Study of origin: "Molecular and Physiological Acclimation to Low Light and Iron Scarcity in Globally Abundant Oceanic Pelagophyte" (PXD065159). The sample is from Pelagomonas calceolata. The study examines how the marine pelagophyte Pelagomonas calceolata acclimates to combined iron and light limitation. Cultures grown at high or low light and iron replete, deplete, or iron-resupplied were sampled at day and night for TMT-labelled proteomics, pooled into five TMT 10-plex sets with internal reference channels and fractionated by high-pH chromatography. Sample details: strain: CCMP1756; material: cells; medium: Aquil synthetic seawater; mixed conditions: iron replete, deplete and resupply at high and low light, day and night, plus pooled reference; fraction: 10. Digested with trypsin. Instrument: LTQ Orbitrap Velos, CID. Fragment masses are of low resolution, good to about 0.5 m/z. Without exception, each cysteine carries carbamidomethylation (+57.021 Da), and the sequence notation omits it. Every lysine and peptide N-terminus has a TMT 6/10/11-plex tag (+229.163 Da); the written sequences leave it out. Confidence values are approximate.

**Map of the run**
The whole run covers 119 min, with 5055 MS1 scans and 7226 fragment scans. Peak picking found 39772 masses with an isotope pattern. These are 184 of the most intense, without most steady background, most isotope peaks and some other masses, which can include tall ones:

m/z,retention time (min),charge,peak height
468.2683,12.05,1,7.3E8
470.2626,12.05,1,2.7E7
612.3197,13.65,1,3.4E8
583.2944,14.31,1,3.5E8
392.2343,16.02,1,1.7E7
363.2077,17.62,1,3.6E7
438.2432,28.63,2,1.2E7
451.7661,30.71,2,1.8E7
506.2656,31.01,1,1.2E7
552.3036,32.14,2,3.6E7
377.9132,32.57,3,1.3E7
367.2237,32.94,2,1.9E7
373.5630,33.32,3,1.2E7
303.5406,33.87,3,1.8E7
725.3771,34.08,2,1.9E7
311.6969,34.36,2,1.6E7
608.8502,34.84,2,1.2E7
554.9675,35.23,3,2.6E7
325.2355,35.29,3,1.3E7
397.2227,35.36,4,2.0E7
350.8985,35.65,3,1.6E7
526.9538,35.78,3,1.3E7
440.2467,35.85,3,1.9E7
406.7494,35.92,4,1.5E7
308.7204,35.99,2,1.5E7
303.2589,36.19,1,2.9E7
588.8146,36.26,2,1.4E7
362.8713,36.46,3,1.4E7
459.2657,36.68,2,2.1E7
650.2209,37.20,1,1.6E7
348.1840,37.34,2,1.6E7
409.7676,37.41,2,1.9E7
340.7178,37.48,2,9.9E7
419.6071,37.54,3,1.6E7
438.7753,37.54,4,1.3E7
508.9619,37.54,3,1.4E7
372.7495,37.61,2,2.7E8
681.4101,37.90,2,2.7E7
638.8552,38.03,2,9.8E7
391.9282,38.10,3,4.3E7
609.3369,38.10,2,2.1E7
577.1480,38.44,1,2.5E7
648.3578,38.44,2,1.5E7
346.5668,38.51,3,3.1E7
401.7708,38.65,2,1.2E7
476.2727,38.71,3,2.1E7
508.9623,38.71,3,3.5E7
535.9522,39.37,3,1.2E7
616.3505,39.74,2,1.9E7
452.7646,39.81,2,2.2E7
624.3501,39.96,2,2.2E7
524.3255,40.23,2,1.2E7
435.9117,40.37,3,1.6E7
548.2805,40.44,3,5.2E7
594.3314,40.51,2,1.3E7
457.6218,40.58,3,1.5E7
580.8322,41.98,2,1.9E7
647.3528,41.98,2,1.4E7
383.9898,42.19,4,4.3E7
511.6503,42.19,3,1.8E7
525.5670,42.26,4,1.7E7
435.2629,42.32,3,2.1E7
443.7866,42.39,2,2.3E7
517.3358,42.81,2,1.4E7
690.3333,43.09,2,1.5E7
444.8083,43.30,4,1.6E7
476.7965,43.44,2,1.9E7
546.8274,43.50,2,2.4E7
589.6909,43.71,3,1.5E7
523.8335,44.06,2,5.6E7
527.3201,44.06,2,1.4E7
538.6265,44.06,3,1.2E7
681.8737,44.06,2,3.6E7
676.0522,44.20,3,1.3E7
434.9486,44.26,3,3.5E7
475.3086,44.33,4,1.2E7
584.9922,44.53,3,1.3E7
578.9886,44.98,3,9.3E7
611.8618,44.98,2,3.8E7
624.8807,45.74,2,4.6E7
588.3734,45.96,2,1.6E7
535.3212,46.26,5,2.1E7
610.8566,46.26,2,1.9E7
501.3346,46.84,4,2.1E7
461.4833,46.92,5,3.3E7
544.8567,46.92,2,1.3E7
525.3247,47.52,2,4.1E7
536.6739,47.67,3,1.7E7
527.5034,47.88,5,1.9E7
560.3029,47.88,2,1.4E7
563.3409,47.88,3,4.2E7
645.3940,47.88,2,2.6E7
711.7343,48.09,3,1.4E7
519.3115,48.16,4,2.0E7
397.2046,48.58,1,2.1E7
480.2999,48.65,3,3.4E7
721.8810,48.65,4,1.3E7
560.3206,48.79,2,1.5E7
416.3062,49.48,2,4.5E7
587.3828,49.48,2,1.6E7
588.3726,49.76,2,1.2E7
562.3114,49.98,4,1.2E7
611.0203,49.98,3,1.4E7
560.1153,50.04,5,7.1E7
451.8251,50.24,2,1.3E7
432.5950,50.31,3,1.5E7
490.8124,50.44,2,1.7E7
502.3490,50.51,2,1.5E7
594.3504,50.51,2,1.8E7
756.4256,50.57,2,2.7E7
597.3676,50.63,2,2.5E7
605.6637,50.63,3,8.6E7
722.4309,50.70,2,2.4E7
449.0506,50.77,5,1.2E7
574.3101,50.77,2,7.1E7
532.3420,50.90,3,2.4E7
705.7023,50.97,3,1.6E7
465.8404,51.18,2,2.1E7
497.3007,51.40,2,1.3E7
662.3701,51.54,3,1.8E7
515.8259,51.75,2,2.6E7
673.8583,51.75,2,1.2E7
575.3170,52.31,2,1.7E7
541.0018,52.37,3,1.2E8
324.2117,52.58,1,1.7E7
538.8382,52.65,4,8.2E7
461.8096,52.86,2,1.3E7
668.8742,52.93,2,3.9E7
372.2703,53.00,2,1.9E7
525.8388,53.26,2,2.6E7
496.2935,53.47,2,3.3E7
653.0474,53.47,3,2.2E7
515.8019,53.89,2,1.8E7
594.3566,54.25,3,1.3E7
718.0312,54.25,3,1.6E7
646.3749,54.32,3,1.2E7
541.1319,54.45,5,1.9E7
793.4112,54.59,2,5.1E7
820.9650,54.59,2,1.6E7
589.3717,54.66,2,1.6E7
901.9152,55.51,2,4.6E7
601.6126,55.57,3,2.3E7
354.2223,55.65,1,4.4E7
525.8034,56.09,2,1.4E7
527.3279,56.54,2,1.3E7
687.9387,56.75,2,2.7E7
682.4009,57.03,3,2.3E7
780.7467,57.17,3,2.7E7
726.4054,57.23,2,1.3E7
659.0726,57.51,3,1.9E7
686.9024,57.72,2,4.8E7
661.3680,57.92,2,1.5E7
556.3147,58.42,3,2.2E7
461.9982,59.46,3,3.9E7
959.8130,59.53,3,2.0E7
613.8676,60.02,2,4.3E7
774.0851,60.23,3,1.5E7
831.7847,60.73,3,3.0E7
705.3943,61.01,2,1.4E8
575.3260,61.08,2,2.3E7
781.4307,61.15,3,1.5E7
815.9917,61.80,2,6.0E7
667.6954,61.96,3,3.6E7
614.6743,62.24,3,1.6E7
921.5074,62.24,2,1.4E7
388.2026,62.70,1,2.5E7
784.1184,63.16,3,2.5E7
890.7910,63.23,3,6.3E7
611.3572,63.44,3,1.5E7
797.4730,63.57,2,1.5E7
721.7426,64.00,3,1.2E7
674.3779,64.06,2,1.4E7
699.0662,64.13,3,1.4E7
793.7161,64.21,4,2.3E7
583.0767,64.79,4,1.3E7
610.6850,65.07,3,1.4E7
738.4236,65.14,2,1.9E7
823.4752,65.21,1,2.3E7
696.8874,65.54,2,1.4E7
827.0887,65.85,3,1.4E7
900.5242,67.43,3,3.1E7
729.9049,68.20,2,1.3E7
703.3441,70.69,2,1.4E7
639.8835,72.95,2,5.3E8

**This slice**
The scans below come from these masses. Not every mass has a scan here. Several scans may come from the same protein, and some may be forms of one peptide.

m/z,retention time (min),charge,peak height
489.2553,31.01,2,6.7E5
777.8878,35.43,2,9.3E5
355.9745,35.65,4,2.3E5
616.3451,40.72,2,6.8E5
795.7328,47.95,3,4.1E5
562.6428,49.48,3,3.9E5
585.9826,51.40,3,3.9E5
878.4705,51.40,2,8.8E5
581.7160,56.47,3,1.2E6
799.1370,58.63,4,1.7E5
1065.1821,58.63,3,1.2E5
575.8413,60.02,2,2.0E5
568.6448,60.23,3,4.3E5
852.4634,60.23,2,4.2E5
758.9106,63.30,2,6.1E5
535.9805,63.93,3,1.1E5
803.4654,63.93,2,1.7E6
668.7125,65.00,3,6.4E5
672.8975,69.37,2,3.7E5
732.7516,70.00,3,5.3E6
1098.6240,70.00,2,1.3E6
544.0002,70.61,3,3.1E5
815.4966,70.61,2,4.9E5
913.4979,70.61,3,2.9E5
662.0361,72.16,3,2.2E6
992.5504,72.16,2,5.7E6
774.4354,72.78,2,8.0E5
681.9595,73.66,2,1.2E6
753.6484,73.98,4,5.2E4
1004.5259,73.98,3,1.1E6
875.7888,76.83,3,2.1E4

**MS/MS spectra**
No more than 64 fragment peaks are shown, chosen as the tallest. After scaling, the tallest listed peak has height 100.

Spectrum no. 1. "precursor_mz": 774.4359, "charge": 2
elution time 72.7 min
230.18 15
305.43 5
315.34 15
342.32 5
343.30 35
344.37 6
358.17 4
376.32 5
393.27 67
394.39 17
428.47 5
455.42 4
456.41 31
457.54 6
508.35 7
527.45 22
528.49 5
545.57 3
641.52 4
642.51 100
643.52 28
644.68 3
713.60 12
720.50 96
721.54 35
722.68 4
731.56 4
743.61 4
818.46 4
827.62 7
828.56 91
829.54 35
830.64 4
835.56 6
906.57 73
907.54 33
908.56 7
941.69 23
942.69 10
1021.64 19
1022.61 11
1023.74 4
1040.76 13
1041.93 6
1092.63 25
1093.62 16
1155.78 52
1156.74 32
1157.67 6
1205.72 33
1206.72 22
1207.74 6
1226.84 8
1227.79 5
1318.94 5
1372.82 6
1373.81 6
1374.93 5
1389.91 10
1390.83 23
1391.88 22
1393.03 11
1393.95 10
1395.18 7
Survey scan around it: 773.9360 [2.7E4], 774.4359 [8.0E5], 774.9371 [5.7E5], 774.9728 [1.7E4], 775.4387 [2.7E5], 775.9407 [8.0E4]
Annotated peaks:
393.27 y(3)
508.35 y(4)
720.50 y(6)
835.56 y(7)
906.57 y(8)
1021.64 y(9)
1092.63 y(10)
1205.72 y(11)
343.30 b(1)
456.41 b(2)
527.45 b(3)
642.51 b(4)
713.60 b(5)
828.56 b(6)
941.69 b(7)
1040.76 b(8)
1155.78 b(9)
1226.84 b(10)
1373.81 b(11)
376.32 y(3)-NH3
818.46 y(7)-NH3
315.34 a(1)
428.47 a(2)
394.39 y(3) isotope
457.54 b(2) isotope
528.49 b(3) isotope
643.52 b(4) isotope
721.54 y(6) isotope
829.54 b(6) isotope
907.54 y(8) isotope
942.69 b(7) isotope
1022.61 y(9) isotope
1041.93 b(8) isotope
1093.62 y(10) isotope
1156.74 b(9) isotope
1206.72 y(11) isotope
1227.79 b(10) isotope
1374.93 b(11) isotope
Top candidate: LLADADLVDAFR
Posterior probability: 99%

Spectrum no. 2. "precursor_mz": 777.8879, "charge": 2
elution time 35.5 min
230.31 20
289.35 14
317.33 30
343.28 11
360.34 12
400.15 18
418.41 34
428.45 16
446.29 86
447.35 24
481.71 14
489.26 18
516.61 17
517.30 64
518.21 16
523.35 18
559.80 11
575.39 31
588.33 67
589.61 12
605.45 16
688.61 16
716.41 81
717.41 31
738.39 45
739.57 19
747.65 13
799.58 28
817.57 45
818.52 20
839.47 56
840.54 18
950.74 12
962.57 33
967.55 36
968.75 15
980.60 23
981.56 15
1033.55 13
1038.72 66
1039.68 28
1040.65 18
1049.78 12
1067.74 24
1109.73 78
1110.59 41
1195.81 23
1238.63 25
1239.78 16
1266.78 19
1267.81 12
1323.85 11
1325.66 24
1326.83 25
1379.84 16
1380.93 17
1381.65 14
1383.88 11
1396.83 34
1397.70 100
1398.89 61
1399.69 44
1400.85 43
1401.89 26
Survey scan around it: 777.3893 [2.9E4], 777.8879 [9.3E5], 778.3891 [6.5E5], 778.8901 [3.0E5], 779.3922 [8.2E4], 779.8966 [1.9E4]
Annotated peaks:
360.34 y(4)
575.39 y(6)
738.39 y(7)
839.47 y(8)
967.55 y(9)
1038.72 y(10)
1109.73 y(11)
1238.63 y(12)
317.33 b(1)
446.29 b(2)
517.30 b(3)
588.33 b(4)
716.41 b(5)
817.57 b(6)
980.60 b(7)
1266.78 b(10)
1323.85 b(11)
343.28 y(4)-NH3
962.57 b(7)-H2O
418.41 a(2)
489.26 a(3)
289.35 a(1) or y(3)
447.35 b(2) isotope
518.21 b(3) isotope
717.41 b(5) isotope
739.57 y(7) isotope
818.52 b(6) isotope
840.54 y(8) isotope
968.75 y(9) isotope
981.56 b(7) isotope
1039.68 y(10) isotope
1110.59 y(11) isotope
1239.78 y(12) isotope
1267.81 b(10) isotope
Top candidate: SEAAQTYSQAGGR
Posterior probability: 99%

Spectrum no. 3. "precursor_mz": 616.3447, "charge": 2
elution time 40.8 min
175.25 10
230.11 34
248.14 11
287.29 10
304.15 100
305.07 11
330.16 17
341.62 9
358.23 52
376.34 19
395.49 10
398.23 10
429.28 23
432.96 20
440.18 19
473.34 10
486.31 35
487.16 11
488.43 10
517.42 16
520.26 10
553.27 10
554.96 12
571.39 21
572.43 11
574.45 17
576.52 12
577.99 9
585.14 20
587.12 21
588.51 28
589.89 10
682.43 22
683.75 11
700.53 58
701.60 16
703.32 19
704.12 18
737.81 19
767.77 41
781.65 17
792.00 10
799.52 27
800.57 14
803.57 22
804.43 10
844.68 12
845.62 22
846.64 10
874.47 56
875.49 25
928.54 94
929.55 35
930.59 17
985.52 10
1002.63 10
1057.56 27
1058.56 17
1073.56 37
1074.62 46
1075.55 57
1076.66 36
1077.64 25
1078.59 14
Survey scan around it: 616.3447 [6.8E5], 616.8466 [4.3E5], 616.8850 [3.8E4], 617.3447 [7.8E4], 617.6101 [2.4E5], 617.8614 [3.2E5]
Annotated peaks:
175.25 y(1)
304.15 y(2)
803.57 y(7)
874.47 y(8)
358.23 b(1)
429.28 b(2)
486.31 b(3)
700.53 b(5)
799.52 b(6)
928.54 b(7)
1057.56 b(8)
682.43 b(5)-H2O
330.16 a(1)
571.39 a(4)
487.16 b(3) isotope
701.60 b(5) isotope
800.57 b(6) isotope
804.43 y(7) isotope
875.49 y(8) isotope
929.55 b(7) isotope
1058.56 b(8) isotope
Top candidate: QAGLTVEER
Posterior probability: 99%

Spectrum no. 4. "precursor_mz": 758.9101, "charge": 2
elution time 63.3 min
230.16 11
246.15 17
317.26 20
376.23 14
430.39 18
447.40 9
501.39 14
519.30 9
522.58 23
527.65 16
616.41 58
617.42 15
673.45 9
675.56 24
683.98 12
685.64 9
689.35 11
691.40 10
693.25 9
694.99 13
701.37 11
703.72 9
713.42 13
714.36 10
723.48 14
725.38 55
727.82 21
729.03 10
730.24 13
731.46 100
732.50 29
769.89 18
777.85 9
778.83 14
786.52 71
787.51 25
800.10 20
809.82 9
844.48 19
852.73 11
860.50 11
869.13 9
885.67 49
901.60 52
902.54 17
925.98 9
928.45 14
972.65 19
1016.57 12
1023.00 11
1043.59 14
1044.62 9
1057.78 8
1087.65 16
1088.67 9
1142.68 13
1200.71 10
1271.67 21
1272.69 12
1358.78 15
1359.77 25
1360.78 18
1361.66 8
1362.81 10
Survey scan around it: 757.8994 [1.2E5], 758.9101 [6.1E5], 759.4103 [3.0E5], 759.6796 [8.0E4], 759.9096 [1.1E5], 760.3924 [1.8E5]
Annotated peaks:
246.15 y(2)
673.45 y(6)
786.52 y(7)
901.60 y(8)
1016.57 y(9)
1087.65 y(10)
1200.71 y(11)
317.26 b(1)
430.39 b(2)
501.39 b(3)
616.41 b(4)
731.46 b(5)
844.48 b(6)
972.65 b(7)
1043.59 b(8)
1142.68 b(9)
1271.67 b(10)
713.42 b(5)-H2O
617.42 b(4) isotope
732.50 b(5) isotope
787.51 y(7) isotope
902.54 y(8) isotope
1044.62 b(8) isotope
1088.67 y(10) isotope
1272.69 b(10) isotope
Top candidate: SLADDIQAVEAR
Posterior probability: 99%

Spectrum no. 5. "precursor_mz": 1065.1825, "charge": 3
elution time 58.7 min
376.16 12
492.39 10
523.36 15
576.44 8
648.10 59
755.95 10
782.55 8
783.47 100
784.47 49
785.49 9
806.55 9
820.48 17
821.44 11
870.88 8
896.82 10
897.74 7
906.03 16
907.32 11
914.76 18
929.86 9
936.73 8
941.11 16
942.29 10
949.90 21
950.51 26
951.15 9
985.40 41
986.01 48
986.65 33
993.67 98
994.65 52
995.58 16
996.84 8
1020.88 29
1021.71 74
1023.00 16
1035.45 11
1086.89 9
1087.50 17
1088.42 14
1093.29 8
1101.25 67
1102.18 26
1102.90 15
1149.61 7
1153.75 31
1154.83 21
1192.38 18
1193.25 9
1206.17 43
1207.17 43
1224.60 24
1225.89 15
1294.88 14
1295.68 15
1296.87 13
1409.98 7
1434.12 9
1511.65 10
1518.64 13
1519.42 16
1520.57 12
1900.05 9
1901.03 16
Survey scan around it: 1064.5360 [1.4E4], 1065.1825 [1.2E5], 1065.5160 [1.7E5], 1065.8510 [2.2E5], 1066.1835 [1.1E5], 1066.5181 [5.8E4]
Annotated peaks:
376.16 y(1)
523.36 y(2)
783.47 y(4)
896.82 y(5)
993.67 y(6)
1153.75 y(7)
1224.60 y(8)
1295.68 y(9)
907.32 y(14) 2+
1900.05 y(15)
1294.88 y(21) 2+
492.39 b(2)
648.10 b(9) 2+
755.95 b(11) 2+
820.48 b(12) 2+
870.88 b(13) 2+
914.76 b(14) 2+
985.40 b(16) 2+
1020.88 b(17) 2+
1101.25 b(18) 2+
1149.61 b(19) 2+
1206.17 b(20) 2+
1409.98 b(23) 2+
806.55 b(5)-NH3
941.11 b(15)-H2O 2+
784.47 y(4) isotope
994.65 y(6) isotope
1154.83 y(7) isotope
1296.87 y(9) isotope
Top candidate: VYNCGRAEDSEETSAAACPLPYFK
Posterior probability: 99%

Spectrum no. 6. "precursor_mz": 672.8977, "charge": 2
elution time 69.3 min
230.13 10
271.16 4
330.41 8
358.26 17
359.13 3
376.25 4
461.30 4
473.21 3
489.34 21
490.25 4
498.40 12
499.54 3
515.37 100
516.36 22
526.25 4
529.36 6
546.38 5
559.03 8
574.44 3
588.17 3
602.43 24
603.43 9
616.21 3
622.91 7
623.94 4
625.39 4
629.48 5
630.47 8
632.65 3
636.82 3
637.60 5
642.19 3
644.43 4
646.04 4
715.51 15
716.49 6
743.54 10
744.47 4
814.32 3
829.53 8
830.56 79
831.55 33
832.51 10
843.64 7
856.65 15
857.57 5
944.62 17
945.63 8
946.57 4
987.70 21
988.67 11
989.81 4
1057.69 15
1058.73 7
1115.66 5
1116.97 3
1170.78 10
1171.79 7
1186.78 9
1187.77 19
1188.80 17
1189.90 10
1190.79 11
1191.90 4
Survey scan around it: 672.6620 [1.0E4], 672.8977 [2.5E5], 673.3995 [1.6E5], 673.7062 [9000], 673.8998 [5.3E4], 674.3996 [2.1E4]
Annotated peaks:
515.37 y(4)
630.47 y(5)
743.54 y(6)
856.65 y(7)
987.70 y(8)
358.26 b(1)
489.34 b(2)
602.43 b(3)
715.51 b(4)
830.56 b(5)
944.62 b(6)
1057.69 b(7)
1170.78 b(8)
498.40 y(4)-NH3
330.41 a(1)
461.30 a(2)
574.44 a(3)
359.13 b(1) isotope
490.25 b(2) isotope
499.54 y(4)-NH3 isotope
516.36 y(4) isotope
603.43 b(3) isotope
716.49 b(4) isotope
744.47 y(6) isotope
831.55 b(5) isotope
857.57 y(7) isotope
945.63 b(6) isotope
988.67 y(8) isotope
1058.73 b(7) isotope
1171.79 b(8) isotope
Top candidate: QMLLDNLLR
Posterior probability: 99%

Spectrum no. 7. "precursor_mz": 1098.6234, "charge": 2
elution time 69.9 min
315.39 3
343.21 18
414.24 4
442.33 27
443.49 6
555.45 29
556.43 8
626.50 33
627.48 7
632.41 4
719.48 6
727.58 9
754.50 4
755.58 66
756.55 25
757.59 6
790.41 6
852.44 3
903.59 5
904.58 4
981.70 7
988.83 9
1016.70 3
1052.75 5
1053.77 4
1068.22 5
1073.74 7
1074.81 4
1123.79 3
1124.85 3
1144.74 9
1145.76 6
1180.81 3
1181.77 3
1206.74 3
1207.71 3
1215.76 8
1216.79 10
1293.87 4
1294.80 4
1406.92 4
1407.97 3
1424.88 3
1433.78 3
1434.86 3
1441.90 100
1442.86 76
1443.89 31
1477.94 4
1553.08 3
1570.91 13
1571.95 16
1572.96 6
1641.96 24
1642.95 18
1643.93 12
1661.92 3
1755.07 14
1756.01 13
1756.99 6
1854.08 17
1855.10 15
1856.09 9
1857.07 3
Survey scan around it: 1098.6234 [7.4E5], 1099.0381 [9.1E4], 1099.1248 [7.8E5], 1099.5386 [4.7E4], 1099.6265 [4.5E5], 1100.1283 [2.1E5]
Annotated peaks:
632.41 y(6)
719.48 y(7)
790.41 y(8)
903.59 y(9)
1016.70 y(10)
1073.74 y(11)
1144.74 y(12)
1215.76 y(13)
1441.90 y(15)
1570.91 y(16)
1641.96 y(17)
1755.07 y(18)
1854.08 y(19)
343.21 b(1)
442.33 b(2)
555.45 b(3)
626.50 b(4)
755.58 b(5)
981.70 b(7)
1052.75 b(8)
1123.79 b(9)
1180.81 b(10)
1293.87 b(11)
1406.92 b(12)
1477.94 b(13)
1424.88 y(15)-NH3
315.39 a(1)
727.58 a(5)
443.49 b(2) isotope
556.43 b(3) isotope
627.48 b(4) isotope
756.55 b(5) isotope
1053.77 b(8) isotope
1074.81 y(11) isotope
1145.76 y(12) isotope
1294.80 b(11) isotope
1407.97 b(12) isotope
1442.86 y(15) isotope
1642.95 y(17) isotope
1756.01 y(18) isotope
1855.10 y(19) isotope
Top candidate: IVLAEPEAAGLLASGVATER
Posterior probability: 99%

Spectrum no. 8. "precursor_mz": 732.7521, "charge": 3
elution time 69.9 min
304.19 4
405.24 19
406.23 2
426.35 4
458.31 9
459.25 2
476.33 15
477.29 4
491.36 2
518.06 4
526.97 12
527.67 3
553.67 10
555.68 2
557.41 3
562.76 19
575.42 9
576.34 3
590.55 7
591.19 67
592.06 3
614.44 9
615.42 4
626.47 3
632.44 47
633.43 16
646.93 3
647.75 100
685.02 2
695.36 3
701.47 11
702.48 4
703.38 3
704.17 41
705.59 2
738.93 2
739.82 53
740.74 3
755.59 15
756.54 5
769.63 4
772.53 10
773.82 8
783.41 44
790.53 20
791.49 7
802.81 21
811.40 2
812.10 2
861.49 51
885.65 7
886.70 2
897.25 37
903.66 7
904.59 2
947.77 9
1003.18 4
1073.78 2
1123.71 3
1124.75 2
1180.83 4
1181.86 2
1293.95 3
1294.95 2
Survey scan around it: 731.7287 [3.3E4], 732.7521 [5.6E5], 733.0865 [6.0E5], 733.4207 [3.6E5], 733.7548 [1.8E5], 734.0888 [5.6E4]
Same neutral mass as scan 7, at another charge and at about the same time. Shared peaks include that scan's b(5), b(9), b(10), b(11), y(6), y(8), y(9) and y(11).
Annotated peaks:
304.19 y(2)
405.24 y(3)
476.33 y(4)
575.42 y(5)
632.44 y(6)
790.53 y(8)
903.66 y(9)
1073.78 y(11)
626.47 b(4)
755.59 b(5)
526.97 b(8) 2+
1123.71 b(9)
1180.83 b(10)
591.19 b(10) 2+
1293.95 b(11)
647.75 b(11) 2+
704.17 b(12) 2+
739.82 b(13) 2+
783.41 b(14) 2+
861.49 b(16) 2+
458.31 y(4)-H2O
557.41 y(5)-H2O
614.44 y(6)-H2O
701.47 y(7)-H2O
772.53 y(8)-H2O
885.65 y(9)-H2O
802.81 b(15)-H2O 2+
406.23 y(3) isotope
459.25 y(4)-H2O isotope
477.29 y(4) isotope
576.34 y(5) isotope
633.43 y(6) isotope
756.54 b(5) isotope
791.49 y(8) isotope
886.70 y(9)-H2O isotope
904.59 y(9) isotope
1124.75 b(9) isotope
1181.86 b(10) isotope
1294.95 b(11) isotope
Top candidate: IVLAEPEAAGLLASGVATER
Posterior probability: 99%

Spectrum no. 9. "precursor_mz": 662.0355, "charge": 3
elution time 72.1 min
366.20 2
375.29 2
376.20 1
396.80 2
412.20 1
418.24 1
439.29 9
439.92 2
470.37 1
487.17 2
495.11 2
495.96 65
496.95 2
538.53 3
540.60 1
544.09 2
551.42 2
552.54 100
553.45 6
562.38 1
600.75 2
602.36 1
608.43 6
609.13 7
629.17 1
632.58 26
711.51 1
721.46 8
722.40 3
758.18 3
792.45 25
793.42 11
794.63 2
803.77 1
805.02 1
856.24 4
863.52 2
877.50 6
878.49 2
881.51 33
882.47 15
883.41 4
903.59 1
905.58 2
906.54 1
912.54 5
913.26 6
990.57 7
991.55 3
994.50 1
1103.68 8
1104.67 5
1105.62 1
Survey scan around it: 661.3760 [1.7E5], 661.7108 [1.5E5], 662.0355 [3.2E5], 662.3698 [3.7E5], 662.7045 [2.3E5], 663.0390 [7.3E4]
Annotated peaks:
881.51 y(9)
877.50 b(6)
439.29 b(6) 2+
990.57 b(7)
495.96 b(7) 2+
1103.68 b(8)
552.54 b(8) 2+
758.18 b(12) 2+
856.24 b(14) 2+
912.54 b(15) 2+
721.46 a(5)
878.49 b(6) isotope
882.47 y(9) isotope
991.55 b(7) isotope
1104.67 b(8) isotope
Top candidate: STPSFQLIPGQEPVLAA
Posterior probability: 90%

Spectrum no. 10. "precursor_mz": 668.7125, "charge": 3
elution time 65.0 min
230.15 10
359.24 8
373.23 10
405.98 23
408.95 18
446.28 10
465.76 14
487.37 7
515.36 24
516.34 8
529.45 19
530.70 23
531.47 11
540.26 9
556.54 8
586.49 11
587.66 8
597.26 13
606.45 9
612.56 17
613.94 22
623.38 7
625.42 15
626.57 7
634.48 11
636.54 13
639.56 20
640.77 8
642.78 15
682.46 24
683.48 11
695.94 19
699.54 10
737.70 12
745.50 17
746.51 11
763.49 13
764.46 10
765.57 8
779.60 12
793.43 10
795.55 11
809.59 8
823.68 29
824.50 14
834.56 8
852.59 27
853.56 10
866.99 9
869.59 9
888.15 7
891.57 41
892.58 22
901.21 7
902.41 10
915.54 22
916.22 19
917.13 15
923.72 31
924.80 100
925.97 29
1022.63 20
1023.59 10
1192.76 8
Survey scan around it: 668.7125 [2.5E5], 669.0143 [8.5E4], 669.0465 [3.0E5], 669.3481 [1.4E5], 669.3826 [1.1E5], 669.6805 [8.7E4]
Annotated peaks:
699.54 y(6)
869.59 y(8)
530.70 y(15) 3+
823.68 y(16) 2+
359.24 b(1)
515.36 b(3)
763.49 b(5)
834.56 b(6)
891.57 b(7)
1022.63 b(8)
1192.76 b(10)
597.26 b(10) 2+
915.54 b(16) 2+
625.42 y(5)-NH3
487.37 a(3)
634.48 a(4)
745.50 y(14) 2+ or b(5)-H2O
516.34 b(3) isotope
626.57 y(5)-NH3 isotope
892.58 b(7) isotope
1023.59 b(8) isotope
Top candidate: EGVFTAGMLGLGPTLRR
Posterior probability: 99%

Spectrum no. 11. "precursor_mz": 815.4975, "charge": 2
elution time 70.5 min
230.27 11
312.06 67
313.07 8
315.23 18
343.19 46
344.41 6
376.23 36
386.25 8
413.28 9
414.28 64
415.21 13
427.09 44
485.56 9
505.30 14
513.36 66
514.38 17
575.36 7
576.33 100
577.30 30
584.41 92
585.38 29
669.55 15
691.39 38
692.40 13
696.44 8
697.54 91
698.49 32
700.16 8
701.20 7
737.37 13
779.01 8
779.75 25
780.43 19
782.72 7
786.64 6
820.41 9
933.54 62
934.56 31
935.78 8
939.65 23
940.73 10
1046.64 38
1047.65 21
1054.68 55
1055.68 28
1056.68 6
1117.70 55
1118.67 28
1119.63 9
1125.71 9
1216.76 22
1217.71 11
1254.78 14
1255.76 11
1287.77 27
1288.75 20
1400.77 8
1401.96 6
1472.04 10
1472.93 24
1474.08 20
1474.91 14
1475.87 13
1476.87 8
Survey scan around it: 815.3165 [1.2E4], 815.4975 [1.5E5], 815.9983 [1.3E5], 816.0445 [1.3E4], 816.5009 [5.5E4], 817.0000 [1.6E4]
Annotated peaks:
376.23 y(1)
505.30 y(2)
576.33 y(3)
691.39 y(4)
820.41 y(5)
933.54 y(6)
1046.64 y(7)
1117.70 y(8)
1216.76 y(9)
1287.77 y(10)
343.19 b(1)
414.28 b(2)
513.36 b(3)
584.41 b(4)
697.54 b(5)
939.65 b(7)
1054.68 b(8)
1125.71 b(9)
1254.78 b(10)
315.23 a(1)
386.25 a(2)
669.55 a(5)
782.72 a(6)
415.21 b(2) isotope
514.38 b(3) isotope
577.30 y(3) isotope
585.38 b(4) isotope
692.40 y(4) isotope
698.49 b(5) isotope
934.56 y(6) isotope
940.73 b(7) isotope
1047.65 y(7) isotope
1055.68 b(8) isotope
1118.67 y(8) isotope
1217.71 y(9) isotope
1255.76 b(10) isotope
1288.75 y(10) isotope
Top candidate: LAVAIIEDAEK
Posterior probability: 99%

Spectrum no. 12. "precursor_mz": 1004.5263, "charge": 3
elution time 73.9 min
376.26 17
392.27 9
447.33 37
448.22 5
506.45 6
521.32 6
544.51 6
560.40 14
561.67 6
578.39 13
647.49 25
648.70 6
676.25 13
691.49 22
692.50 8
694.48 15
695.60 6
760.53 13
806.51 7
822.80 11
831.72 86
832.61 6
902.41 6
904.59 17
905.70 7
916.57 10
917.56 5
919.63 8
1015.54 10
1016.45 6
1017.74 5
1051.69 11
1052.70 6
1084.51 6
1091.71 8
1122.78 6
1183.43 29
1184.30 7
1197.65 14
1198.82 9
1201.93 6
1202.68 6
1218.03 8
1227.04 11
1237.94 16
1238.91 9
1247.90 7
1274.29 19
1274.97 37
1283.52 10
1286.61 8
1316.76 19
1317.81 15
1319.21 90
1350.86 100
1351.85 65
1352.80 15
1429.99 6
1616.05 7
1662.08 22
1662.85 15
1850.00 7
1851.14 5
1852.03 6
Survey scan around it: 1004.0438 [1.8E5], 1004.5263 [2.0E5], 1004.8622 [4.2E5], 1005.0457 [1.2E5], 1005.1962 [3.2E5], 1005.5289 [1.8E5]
Annotated peaks:
376.26 y(1)
447.33 y(2)
560.40 y(3)
647.49 y(4)
760.53 y(5)
1247.90 y(9)
831.72 y(13) 2+
506.45 b(2)
694.48 b(4)
904.59 b(6)
1051.69 b(7)
1122.78 b(8)
1350.86 b(10)
1183.43 b(19) 2+
1227.04 b(20) 2+
1283.52 b(21) 2+
1274.29 b(21)-H2O 2+
448.22 y(2) isotope
695.60 b(4) isotope
905.70 b(6) isotope
1052.70 b(7) isotope
1351.85 b(10) isotope
Top candidate: YLSTPLFADIPADMNDEELSIAK
Posterior probability: 99%

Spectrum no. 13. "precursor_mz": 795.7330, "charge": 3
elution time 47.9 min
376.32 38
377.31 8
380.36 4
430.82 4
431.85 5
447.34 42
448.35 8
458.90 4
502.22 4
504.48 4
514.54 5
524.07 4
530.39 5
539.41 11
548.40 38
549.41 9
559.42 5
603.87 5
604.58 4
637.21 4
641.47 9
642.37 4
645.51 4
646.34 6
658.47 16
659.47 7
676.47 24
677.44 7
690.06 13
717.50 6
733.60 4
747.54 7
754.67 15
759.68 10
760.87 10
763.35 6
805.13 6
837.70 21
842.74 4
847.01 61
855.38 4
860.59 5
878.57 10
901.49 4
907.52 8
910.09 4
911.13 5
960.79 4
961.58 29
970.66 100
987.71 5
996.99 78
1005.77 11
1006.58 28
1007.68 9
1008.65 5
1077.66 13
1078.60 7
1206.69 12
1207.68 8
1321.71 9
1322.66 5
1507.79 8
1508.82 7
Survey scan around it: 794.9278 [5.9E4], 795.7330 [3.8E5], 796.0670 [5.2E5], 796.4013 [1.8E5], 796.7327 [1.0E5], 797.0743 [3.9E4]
Annotated peaks:
376.32 y(1)
447.34 y(2)
548.40 y(3)
676.47 y(4)
878.57 y(6)
504.48 y(7) 2+
559.42 b(3)
747.54 b(5)
907.52 b(6)
1006.58 b(7)
1077.66 b(8)
539.41 b(8) 2+
1206.69 b(9)
603.87 b(9) 2+
1321.71 b(10)
690.06 b(11) 2+
1507.79 b(12)
754.67 b(12) 2+
805.13 b(13) 2+
855.38 b(14) 2+
1005.77 b(17) 2+
530.39 y(3)-H2O
658.47 y(4)-H2O
860.59 y(6)-H2O
377.31 y(1) isotope
448.35 y(2) isotope
549.41 y(3) isotope
677.44 y(4) isotope
1078.60 b(8) isotope
1207.68 b(9) isotope
1322.66 b(10) isotope
1508.82 b(12) isotope
Top candidate: LSESTCVAEDGETTQTAK
Posterior probability: 99%

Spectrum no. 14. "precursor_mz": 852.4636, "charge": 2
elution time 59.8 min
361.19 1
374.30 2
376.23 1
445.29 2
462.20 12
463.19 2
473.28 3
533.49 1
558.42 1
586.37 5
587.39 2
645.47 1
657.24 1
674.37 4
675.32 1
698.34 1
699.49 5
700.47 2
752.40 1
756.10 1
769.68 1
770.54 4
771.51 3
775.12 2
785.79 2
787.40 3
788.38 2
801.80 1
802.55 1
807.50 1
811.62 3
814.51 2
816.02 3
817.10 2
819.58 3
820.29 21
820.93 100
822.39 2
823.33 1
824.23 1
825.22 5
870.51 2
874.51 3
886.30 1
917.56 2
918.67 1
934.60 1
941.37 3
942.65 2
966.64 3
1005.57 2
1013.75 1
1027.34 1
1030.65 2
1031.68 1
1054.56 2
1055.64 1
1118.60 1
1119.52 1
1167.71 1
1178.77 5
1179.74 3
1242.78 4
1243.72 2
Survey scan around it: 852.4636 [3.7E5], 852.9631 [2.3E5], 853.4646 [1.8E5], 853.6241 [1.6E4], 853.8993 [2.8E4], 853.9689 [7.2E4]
Annotated peaks:
462.20 y(4)
674.37 y(6)
787.40 y(7)
1005.57 y(9)
473.28 b(3)
586.37 b(4)
699.49 b(5)
770.54 b(6)
917.56 b(7)
1030.65 b(8)
1242.78 b(10)
463.19 y(4) isotope
587.39 b(4) isotope
675.32 y(6) isotope
700.47 b(5) isotope
771.51 b(6) isotope
918.67 b(7) isotope
1031.68 b(8) isotope
1243.72 b(10) isotope
Top candidate: GSVILAM[Oxidation]LPDTGER
Posterior probability: 99%

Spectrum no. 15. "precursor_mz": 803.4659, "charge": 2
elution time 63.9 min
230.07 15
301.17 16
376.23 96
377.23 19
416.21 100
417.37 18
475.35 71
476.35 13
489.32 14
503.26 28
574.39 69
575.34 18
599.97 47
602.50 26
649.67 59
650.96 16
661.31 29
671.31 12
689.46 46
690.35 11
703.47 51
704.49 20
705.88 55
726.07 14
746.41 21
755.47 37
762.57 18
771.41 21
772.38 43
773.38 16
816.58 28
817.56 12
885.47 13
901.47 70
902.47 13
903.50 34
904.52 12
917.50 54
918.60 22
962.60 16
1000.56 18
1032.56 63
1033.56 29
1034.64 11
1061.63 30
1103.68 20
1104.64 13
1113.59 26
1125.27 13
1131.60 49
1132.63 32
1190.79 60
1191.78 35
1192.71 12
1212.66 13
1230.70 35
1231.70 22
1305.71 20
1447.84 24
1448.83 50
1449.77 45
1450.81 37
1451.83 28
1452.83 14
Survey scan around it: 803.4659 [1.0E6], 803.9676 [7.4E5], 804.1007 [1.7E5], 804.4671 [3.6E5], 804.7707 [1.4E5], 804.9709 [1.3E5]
Annotated peaks:
376.23 y(1)
475.35 y(2)
574.39 y(3)
703.47 y(4)
816.58 y(5)
917.50 y(6)
1103.68 y(7)
1190.79 y(8)
1305.71 y(9)
301.17 b(1)
416.21 b(2)
503.26 b(3)
689.46 b(4)
903.50 b(6)
1032.56 b(7)
1131.60 b(8)
1230.70 b(9)
671.31 b(4)-H2O
772.38 b(5)-H2O
885.47 b(6)-H2O
1113.59 b(8)-H2O
1212.66 b(9)-H2O
661.31 a(4)
377.23 y(1) isotope
417.37 b(2) isotope
476.35 y(2) isotope
575.34 y(3) isotope
690.35 b(4) isotope
704.49 y(4) isotope
773.38 b(5)-H2O isotope
817.56 y(5) isotope
904.52 b(6) isotope
918.60 y(6) isotope
1033.56 b(7) isotope
1104.64 y(7) isotope
1132.63 b(8) isotope
1191.78 y(8) isotope
1231.70 b(9) isotope
Top candidate: ADSWTLEVVK
Posterior probability: 99%

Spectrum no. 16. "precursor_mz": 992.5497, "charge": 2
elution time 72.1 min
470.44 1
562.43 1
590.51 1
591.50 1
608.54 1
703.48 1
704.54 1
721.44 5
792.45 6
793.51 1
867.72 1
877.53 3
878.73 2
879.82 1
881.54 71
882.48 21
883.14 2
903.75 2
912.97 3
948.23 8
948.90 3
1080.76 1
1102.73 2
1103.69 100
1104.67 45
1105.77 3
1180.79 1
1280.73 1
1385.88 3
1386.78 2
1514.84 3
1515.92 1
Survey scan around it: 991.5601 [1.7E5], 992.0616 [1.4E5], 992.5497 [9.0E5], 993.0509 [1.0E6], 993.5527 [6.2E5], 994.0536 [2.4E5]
The same neutral mass as scan 9, in a different charge state and at about the same time. Shared peaks include scan 9's b(6), b(8) and y(9).
Annotated peaks:
470.44 y(5)
881.54 y(9)
877.53 b(6)
1103.69 b(8)
1385.88 b(11)
1514.84 b(12)
721.44 a(5)
878.73 b(6) isotope
882.48 y(9) isotope
1104.67 b(8) isotope
1386.78 b(11) isotope
1515.92 b(12) isotope
Top candidate: STPSFQLIPGQEPVLAA
Posterior probability: 90%

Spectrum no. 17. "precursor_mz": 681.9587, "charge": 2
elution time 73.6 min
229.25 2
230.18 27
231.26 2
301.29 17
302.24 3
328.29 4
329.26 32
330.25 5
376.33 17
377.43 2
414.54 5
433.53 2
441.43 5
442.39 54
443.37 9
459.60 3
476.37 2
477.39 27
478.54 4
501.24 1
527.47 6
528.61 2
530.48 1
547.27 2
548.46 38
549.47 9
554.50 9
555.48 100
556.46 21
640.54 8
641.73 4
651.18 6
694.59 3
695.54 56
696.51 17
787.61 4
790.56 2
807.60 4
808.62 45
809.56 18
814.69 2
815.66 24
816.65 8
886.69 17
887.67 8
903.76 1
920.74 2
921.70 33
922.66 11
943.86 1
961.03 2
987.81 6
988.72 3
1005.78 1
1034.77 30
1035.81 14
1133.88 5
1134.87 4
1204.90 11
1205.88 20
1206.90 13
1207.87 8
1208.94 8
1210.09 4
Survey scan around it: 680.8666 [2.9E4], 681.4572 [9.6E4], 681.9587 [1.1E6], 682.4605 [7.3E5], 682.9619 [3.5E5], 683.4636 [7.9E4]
Annotated peaks:
376.33 y(1)
477.39 y(2)
548.46 y(3)
695.54 y(4)
808.62 y(5)
921.70 y(6)
1034.77 y(7)
329.26 b(1)
442.39 b(2)
555.48 b(3)
815.66 b(5)
886.69 b(6)
987.81 b(7)
530.48 y(3)-H2O
790.56 y(5)-H2O
301.29 a(1)
414.54 a(2)
527.47 a(3)
640.54 a(4)
787.61 a(5)
377.43 y(1) isotope
443.37 b(2) isotope
478.54 y(2) isotope
549.47 y(3) isotope
556.46 b(3) isotope
696.51 y(4) isotope
809.56 y(5) isotope
816.65 b(5) isotope
887.67 b(6) isotope
922.66 y(6) isotope
988.72 b(7) isotope
1035.81 y(7) isotope
Top candidate: VLLLFATK
Posterior probability: 99%

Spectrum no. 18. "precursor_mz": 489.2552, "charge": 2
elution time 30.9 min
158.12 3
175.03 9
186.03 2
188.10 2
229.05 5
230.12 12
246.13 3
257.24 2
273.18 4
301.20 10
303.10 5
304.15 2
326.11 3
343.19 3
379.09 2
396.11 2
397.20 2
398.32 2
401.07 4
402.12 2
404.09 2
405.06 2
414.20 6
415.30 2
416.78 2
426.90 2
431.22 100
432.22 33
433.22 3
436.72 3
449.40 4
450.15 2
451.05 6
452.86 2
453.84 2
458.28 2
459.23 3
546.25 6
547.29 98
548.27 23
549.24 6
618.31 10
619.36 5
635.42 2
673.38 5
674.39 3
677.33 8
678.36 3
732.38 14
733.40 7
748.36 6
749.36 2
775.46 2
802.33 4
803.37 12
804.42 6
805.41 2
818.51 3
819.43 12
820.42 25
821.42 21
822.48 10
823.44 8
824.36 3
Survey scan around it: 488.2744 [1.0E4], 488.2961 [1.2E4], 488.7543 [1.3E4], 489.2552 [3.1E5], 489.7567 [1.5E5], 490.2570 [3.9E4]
Annotated peaks:
175.03 y(1)
246.13 y(2)
431.22 y(4)
546.25 y(5)
677.33 y(6)
301.20 b(1)
547.29 b(3)
618.31 b(4)
732.38 b(5)
803.37 b(6)
158.12 y(1)-NH3
343.19 y(3)-NH3
273.18 a(1)
548.27 b(3) isotope
619.36 b(4) isotope
678.36 y(6) isotope
733.40 b(5) isotope
804.42 b(6) isotope
Top candidate: AMDANAR
Posterior probability: 99%

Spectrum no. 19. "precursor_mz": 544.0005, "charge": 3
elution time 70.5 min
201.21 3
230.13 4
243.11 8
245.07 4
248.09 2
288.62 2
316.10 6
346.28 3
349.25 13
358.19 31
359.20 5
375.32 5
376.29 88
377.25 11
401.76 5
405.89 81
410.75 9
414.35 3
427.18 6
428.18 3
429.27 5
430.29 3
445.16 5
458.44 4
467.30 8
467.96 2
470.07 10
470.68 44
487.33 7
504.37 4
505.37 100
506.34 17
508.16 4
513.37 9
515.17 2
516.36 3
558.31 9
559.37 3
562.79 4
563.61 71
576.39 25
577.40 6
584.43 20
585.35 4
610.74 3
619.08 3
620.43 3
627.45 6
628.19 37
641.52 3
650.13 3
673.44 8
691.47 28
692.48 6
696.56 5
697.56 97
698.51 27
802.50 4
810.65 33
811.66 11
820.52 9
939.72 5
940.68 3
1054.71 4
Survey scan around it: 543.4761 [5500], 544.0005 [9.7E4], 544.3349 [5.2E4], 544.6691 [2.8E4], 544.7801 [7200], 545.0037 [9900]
Same neutral mass as scan 11, in a different charge state and at about the same time. Shared peaks include scan 11's b(5), b(7), b(8), y(1), y(2), y(3), y(4) and y(5).
Annotated peaks:
376.29 y(1)
505.37 y(2)
576.39 y(3)
691.47 y(4)
346.28 y(4) 2+
820.52 y(5)
410.75 y(5) 2+
467.30 y(6) 2+
414.35 b(2)
513.37 b(3)
584.43 b(4)
697.56 b(5)
349.25 b(5) 2+
810.65 b(6)
405.89 b(6) 2+
939.72 b(7)
470.68 b(7) 2+
1054.71 b(8)
563.61 b(9) 2+
628.19 b(10) 2+
487.33 y(2)-H2O
558.31 y(3)-H2O
673.44 y(4)-H2O
802.50 y(5)-H2O
377.25 y(1) isotope
506.34 y(2) isotope
577.40 y(3) isotope
585.35 b(4) isotope
692.48 y(4) isotope
698.51 b(5) isotope
811.66 b(6) isotope
940.68 b(7) isotope
Top candidate: LAVAIIEDAEK
Posterior probability: 99%

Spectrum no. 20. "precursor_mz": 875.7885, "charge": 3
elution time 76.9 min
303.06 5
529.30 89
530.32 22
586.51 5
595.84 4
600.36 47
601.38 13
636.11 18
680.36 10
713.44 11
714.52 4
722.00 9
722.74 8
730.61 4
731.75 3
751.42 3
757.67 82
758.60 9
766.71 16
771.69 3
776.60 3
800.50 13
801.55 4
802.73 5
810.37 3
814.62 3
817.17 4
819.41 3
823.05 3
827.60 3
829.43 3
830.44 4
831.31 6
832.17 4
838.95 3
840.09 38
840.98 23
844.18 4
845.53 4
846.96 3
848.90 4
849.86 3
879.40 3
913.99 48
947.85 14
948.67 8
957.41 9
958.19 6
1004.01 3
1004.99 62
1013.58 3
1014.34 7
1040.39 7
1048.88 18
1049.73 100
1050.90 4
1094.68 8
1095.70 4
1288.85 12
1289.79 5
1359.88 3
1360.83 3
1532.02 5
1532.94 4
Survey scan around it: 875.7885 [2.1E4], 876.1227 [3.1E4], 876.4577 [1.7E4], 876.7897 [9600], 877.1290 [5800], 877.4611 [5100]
Annotated peaks:
529.30 y(5)
600.36 y(6)
713.44 y(7)
800.50 y(8)
1094.68 y(10)
1288.85 b(10)
1359.88 b(11)
680.36 b(11) 2+
766.71 b(13) 2+
840.09 b(14) 2+
1048.88 b(18) 2+
722.00 b(12)-H2O 2+
757.67 b(13)-H2O 2+
957.41 b(16) 2+ or b(7)-H2O
530.32 y(5) isotope
714.52 y(7) isotope
801.55 y(8) isotope
1095.70 y(10) isotope
1289.79 b(10) isotope
1360.83 b(11) isotope
Top candidate: QADGYNPLTVATAFFSLAPEGAR
Posterior probability: 90%

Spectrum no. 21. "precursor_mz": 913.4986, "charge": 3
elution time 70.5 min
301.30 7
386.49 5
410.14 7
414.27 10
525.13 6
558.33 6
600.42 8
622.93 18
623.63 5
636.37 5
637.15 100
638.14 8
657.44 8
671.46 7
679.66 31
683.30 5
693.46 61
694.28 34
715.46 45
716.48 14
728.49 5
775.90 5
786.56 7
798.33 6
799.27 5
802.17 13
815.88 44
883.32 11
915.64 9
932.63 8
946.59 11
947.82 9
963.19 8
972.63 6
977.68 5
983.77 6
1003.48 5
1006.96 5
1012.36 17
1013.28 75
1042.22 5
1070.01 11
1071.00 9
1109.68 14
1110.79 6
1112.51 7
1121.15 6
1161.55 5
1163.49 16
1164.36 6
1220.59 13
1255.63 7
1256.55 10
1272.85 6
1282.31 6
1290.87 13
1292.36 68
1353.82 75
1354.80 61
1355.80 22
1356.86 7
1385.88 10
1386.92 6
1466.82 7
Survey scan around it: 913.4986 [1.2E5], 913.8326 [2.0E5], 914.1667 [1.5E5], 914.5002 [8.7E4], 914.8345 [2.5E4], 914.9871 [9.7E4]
Annotated peaks:
657.44 y(6)
728.49 y(7)
946.59 y(9)
1109.68 y(10)
1256.55 y(11)
1353.82 y(12)
1466.82 y(13)
1012.36 y(16) 2+
1163.49 y(18) 2+
301.30 b(1)
414.27 b(2)
715.46 b(4)
786.56 b(5)
915.64 b(6)
1272.85 b(7)
637.15 b(7) 2+
1385.88 b(8)
693.46 b(8) 2+
815.88 b(10) 2+
386.49 a(2)
1070.01 y(17) 2+ or b(15) 2+
716.48 b(4) isotope
1110.79 y(10) isotope
1354.80 y(12) isotope
1386.92 b(8) isotope
Top candidate: ALWDAEKIPFYMSAGTVQPR
Posterior probability: 99%

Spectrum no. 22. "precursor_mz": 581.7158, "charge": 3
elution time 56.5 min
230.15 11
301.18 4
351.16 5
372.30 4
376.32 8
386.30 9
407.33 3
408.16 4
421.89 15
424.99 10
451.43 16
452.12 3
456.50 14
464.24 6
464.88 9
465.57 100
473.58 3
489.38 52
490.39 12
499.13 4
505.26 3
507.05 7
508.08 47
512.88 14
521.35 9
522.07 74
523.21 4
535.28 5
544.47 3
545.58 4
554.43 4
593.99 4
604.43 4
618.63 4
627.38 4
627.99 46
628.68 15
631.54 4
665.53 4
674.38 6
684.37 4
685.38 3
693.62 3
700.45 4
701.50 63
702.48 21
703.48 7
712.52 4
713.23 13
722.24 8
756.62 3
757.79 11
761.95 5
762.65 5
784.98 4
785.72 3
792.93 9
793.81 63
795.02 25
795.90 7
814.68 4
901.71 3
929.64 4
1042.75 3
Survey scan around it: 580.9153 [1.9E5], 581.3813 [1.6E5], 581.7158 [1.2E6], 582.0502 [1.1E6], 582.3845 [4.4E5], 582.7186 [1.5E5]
Annotated peaks:
376.32 y(1)
489.38 y(2)
604.43 y(3)
701.50 y(4)
901.71 y(6)
451.43 y(6) 2+
665.53 y(8) 2+
722.24 y(9) 2+
301.18 b(1)
421.89 b(4) 2+
929.64 b(5)
465.57 b(5) 2+
1042.75 b(6)
522.07 b(6) 2+
627.99 b(8) 2+
713.23 y(9)-H2O 2+
456.50 b(5)-H2O 2+
512.88 b(6)-H2O 2+
386.30 a(2) or b(3) 2+
490.39 y(2) isotope
702.48 y(4) isotope
Top candidate: ALKASIPDLK
Posterior probability: 99%

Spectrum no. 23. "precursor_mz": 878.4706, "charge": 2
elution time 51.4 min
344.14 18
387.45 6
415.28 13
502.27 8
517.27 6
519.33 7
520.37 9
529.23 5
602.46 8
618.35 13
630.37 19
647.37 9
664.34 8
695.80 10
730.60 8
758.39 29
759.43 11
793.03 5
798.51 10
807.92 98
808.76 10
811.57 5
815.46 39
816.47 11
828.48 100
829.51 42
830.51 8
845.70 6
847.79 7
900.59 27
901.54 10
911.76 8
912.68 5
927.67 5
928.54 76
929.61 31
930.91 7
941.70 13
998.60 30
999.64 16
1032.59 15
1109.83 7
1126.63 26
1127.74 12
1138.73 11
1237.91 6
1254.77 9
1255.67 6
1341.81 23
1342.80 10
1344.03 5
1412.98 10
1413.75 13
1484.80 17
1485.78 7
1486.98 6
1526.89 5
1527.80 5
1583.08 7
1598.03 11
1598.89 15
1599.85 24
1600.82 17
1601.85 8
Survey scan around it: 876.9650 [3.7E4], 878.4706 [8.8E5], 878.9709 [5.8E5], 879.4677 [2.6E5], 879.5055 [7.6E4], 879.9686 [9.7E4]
Annotated peaks:
517.27 y(4)
618.35 y(5)
828.48 y(7)
941.70 y(8)
998.60 y(9)
1126.63 y(10)
1254.77 y(11)
1341.81 y(12)
344.14 b(1)
415.28 b(2)
502.27 b(3)
630.37 b(4)
758.39 b(5)
815.46 b(6)
928.54 b(7)
1138.73 b(9)
1484.80 b(12)
811.57 y(7)-NH3
798.51 b(6)-NH3
602.46 a(4)
900.59 a(7)
759.43 b(5) isotope
816.47 b(6) isotope
829.51 y(7) isotope
929.61 b(7) isotope
999.64 y(9) isotope
1127.74 y(10) isotope
1255.67 y(11) isotope
1342.80 y(12) isotope
1485.78 b(12) isotope
Top candidate: NASQQGLPLTMNPR
Posterior probability: 99%

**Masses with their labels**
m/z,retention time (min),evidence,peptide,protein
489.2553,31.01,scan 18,AMDANAR,HMG box domain-containing protein (A0A7S4EB86)
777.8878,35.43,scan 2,SEAAQTYSQAGGR,Uncharacterized protein (A0A8J2S3Y2)
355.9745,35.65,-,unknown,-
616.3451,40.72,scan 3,QAGLTVEER,DNA-(apurinic or apyrimidinic site) endonuclease (A0A8J2SW52)
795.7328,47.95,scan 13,LSESTCVAEDGETTQTAK,Uncharacterized protein (A0A8J2S3Y2)
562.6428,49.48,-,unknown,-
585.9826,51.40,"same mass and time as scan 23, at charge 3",NASQQGLPLTMNPR,Uncharacterized protein (A0A8J2SPM4)
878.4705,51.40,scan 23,NASQQGLPLTMNPR,Uncharacterized protein (A0A8J2SPM4)
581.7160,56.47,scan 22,ALKASIPDLK,Tryptophan synthase beta chain-like PALP domain-containing protein (A0A8J2WTY2)
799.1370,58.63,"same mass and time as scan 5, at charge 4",VYNCGRAEDSEETSAAACPLPYFK,Uncharacterized protein (A0A7S4A0M7)
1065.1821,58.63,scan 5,VYNCGRAEDSEETSAAACPLPYFK,Uncharacterized protein (A0A7S4A0M7)
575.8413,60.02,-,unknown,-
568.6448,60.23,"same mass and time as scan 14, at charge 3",GSVILAM[Oxidation]LPDTGER,Tryptophan synthase beta chain-like PALP domain-containing protein (A0A8J2WTY2)
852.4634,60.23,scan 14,GSVILAM[Oxidation]LPDTGER,Tryptophan synthase beta chain-like PALP domain-containing protein (A0A8J2WTY2)
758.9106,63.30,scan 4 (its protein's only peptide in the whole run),SLADDIQAVEAR,Tudor domain-containing protein (A0A8J2T1M5) (rests on one peptide)
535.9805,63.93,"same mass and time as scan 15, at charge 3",ADSWTLEVVK,Uncharacterized protein (A0A7S4A0M7)
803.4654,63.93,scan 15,ADSWTLEVVK,Uncharacterized protein (A0A7S4A0M7)
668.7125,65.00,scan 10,EGVFTAGMLGLGPTLRR,Uncharacterized protein (A0A8J2SPM4)
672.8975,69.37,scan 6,QMLLDNLLR,Uncharacterized protein (A0A7S4A0M7)
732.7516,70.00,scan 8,IVLAEPEAAGLLASGVATER,Tryptophan synthase beta chain-like PALP domain-containing protein (A0A8J2WTY2)
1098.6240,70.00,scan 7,IVLAEPEAAGLLASGVATER,Tryptophan synthase beta chain-like PALP domain-containing protein (A0A8J2WTY2)
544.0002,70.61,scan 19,LAVAIIEDAEK,Tryptophan synthase beta chain-like PALP domain-containing protein (A0A8J2WTY2)
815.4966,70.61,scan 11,LAVAIIEDAEK,Tryptophan synthase beta chain-like PALP domain-containing protein (A0A8J2WTY2)
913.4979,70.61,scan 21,ALWDAEKIPFYMSAGTVQPR,Uncharacterized protein (A0A7S4A0M7)
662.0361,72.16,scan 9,STPSFQLIPGQEPVLAA,Tryptophan synthase beta chain-like PALP domain-containing protein (A0A8J2WTY2)
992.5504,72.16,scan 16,STPSFQLIPGQEPVLAA,Tryptophan synthase beta chain-like PALP domain-containing protein (A0A8J2WTY2)
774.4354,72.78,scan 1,LLADADLVDAFR,DNA-(apurinic or apyrimidinic site) endonuclease (A0A8J2SW52)
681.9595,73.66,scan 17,VLLLFATK,Uncharacterized protein (A0A7S4A0M7)
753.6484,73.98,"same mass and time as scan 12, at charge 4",YLSTPLFADIPADMNDEELSIAK,Tryptophan synthase beta chain-like PALP domain-containing protein (A0A8J2WTY2)
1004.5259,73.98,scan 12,YLSTPLFADIPADMNDEELSIAK,Tryptophan synthase beta chain-like PALP domain-containing protein (A0A8J2WTY2)
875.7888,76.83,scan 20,QADGYNPLTVATAFFSLAPEGAR,Uncharacterized protein (A0A7S4A0M7)

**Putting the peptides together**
- Scans 1 and 3: 2 peptides of DNA-(apurinic or apyrimidinic site) endonuclease (PECAL_6P02170, A0A8J2SW52). These scans cover residues 385-393 and 399-410 of its 477 residues.
- Scans 2 and 13: 2 peptides of Uncharacterized protein (PECAL_1P00630, A0A8J2S3Y2). These scans cover residues 44-61 and 112-124 of its 259 residues.
- Scans 5, 6, 15, 17, 20 and 21: 6 peptides of Uncharacterized protein (PCAL00307_LOCUS15671, A0A7S4A0M7). These scans cover residues 84-107, 258-266, 344-366, 470-489, 552-559 and 943-952 of its 994 residues.
- Scans 7, 8, 9, 11, 12, 14, 16, 19 and 22: 6 peptides of Tryptophan synthase beta chain-like PALP domain-containing protein (PECAL_2P12200, A0A8J2WTY2). These scans cover residues 119-129, 263-292 and 378-431 of its 431 residues.
- Scans 10 and 23: 2 peptides of Uncharacterized protein (PECAL_5P18010, A0A8J2SPM4). These scans cover residues 37-50 and 154-170 of its 305 residues.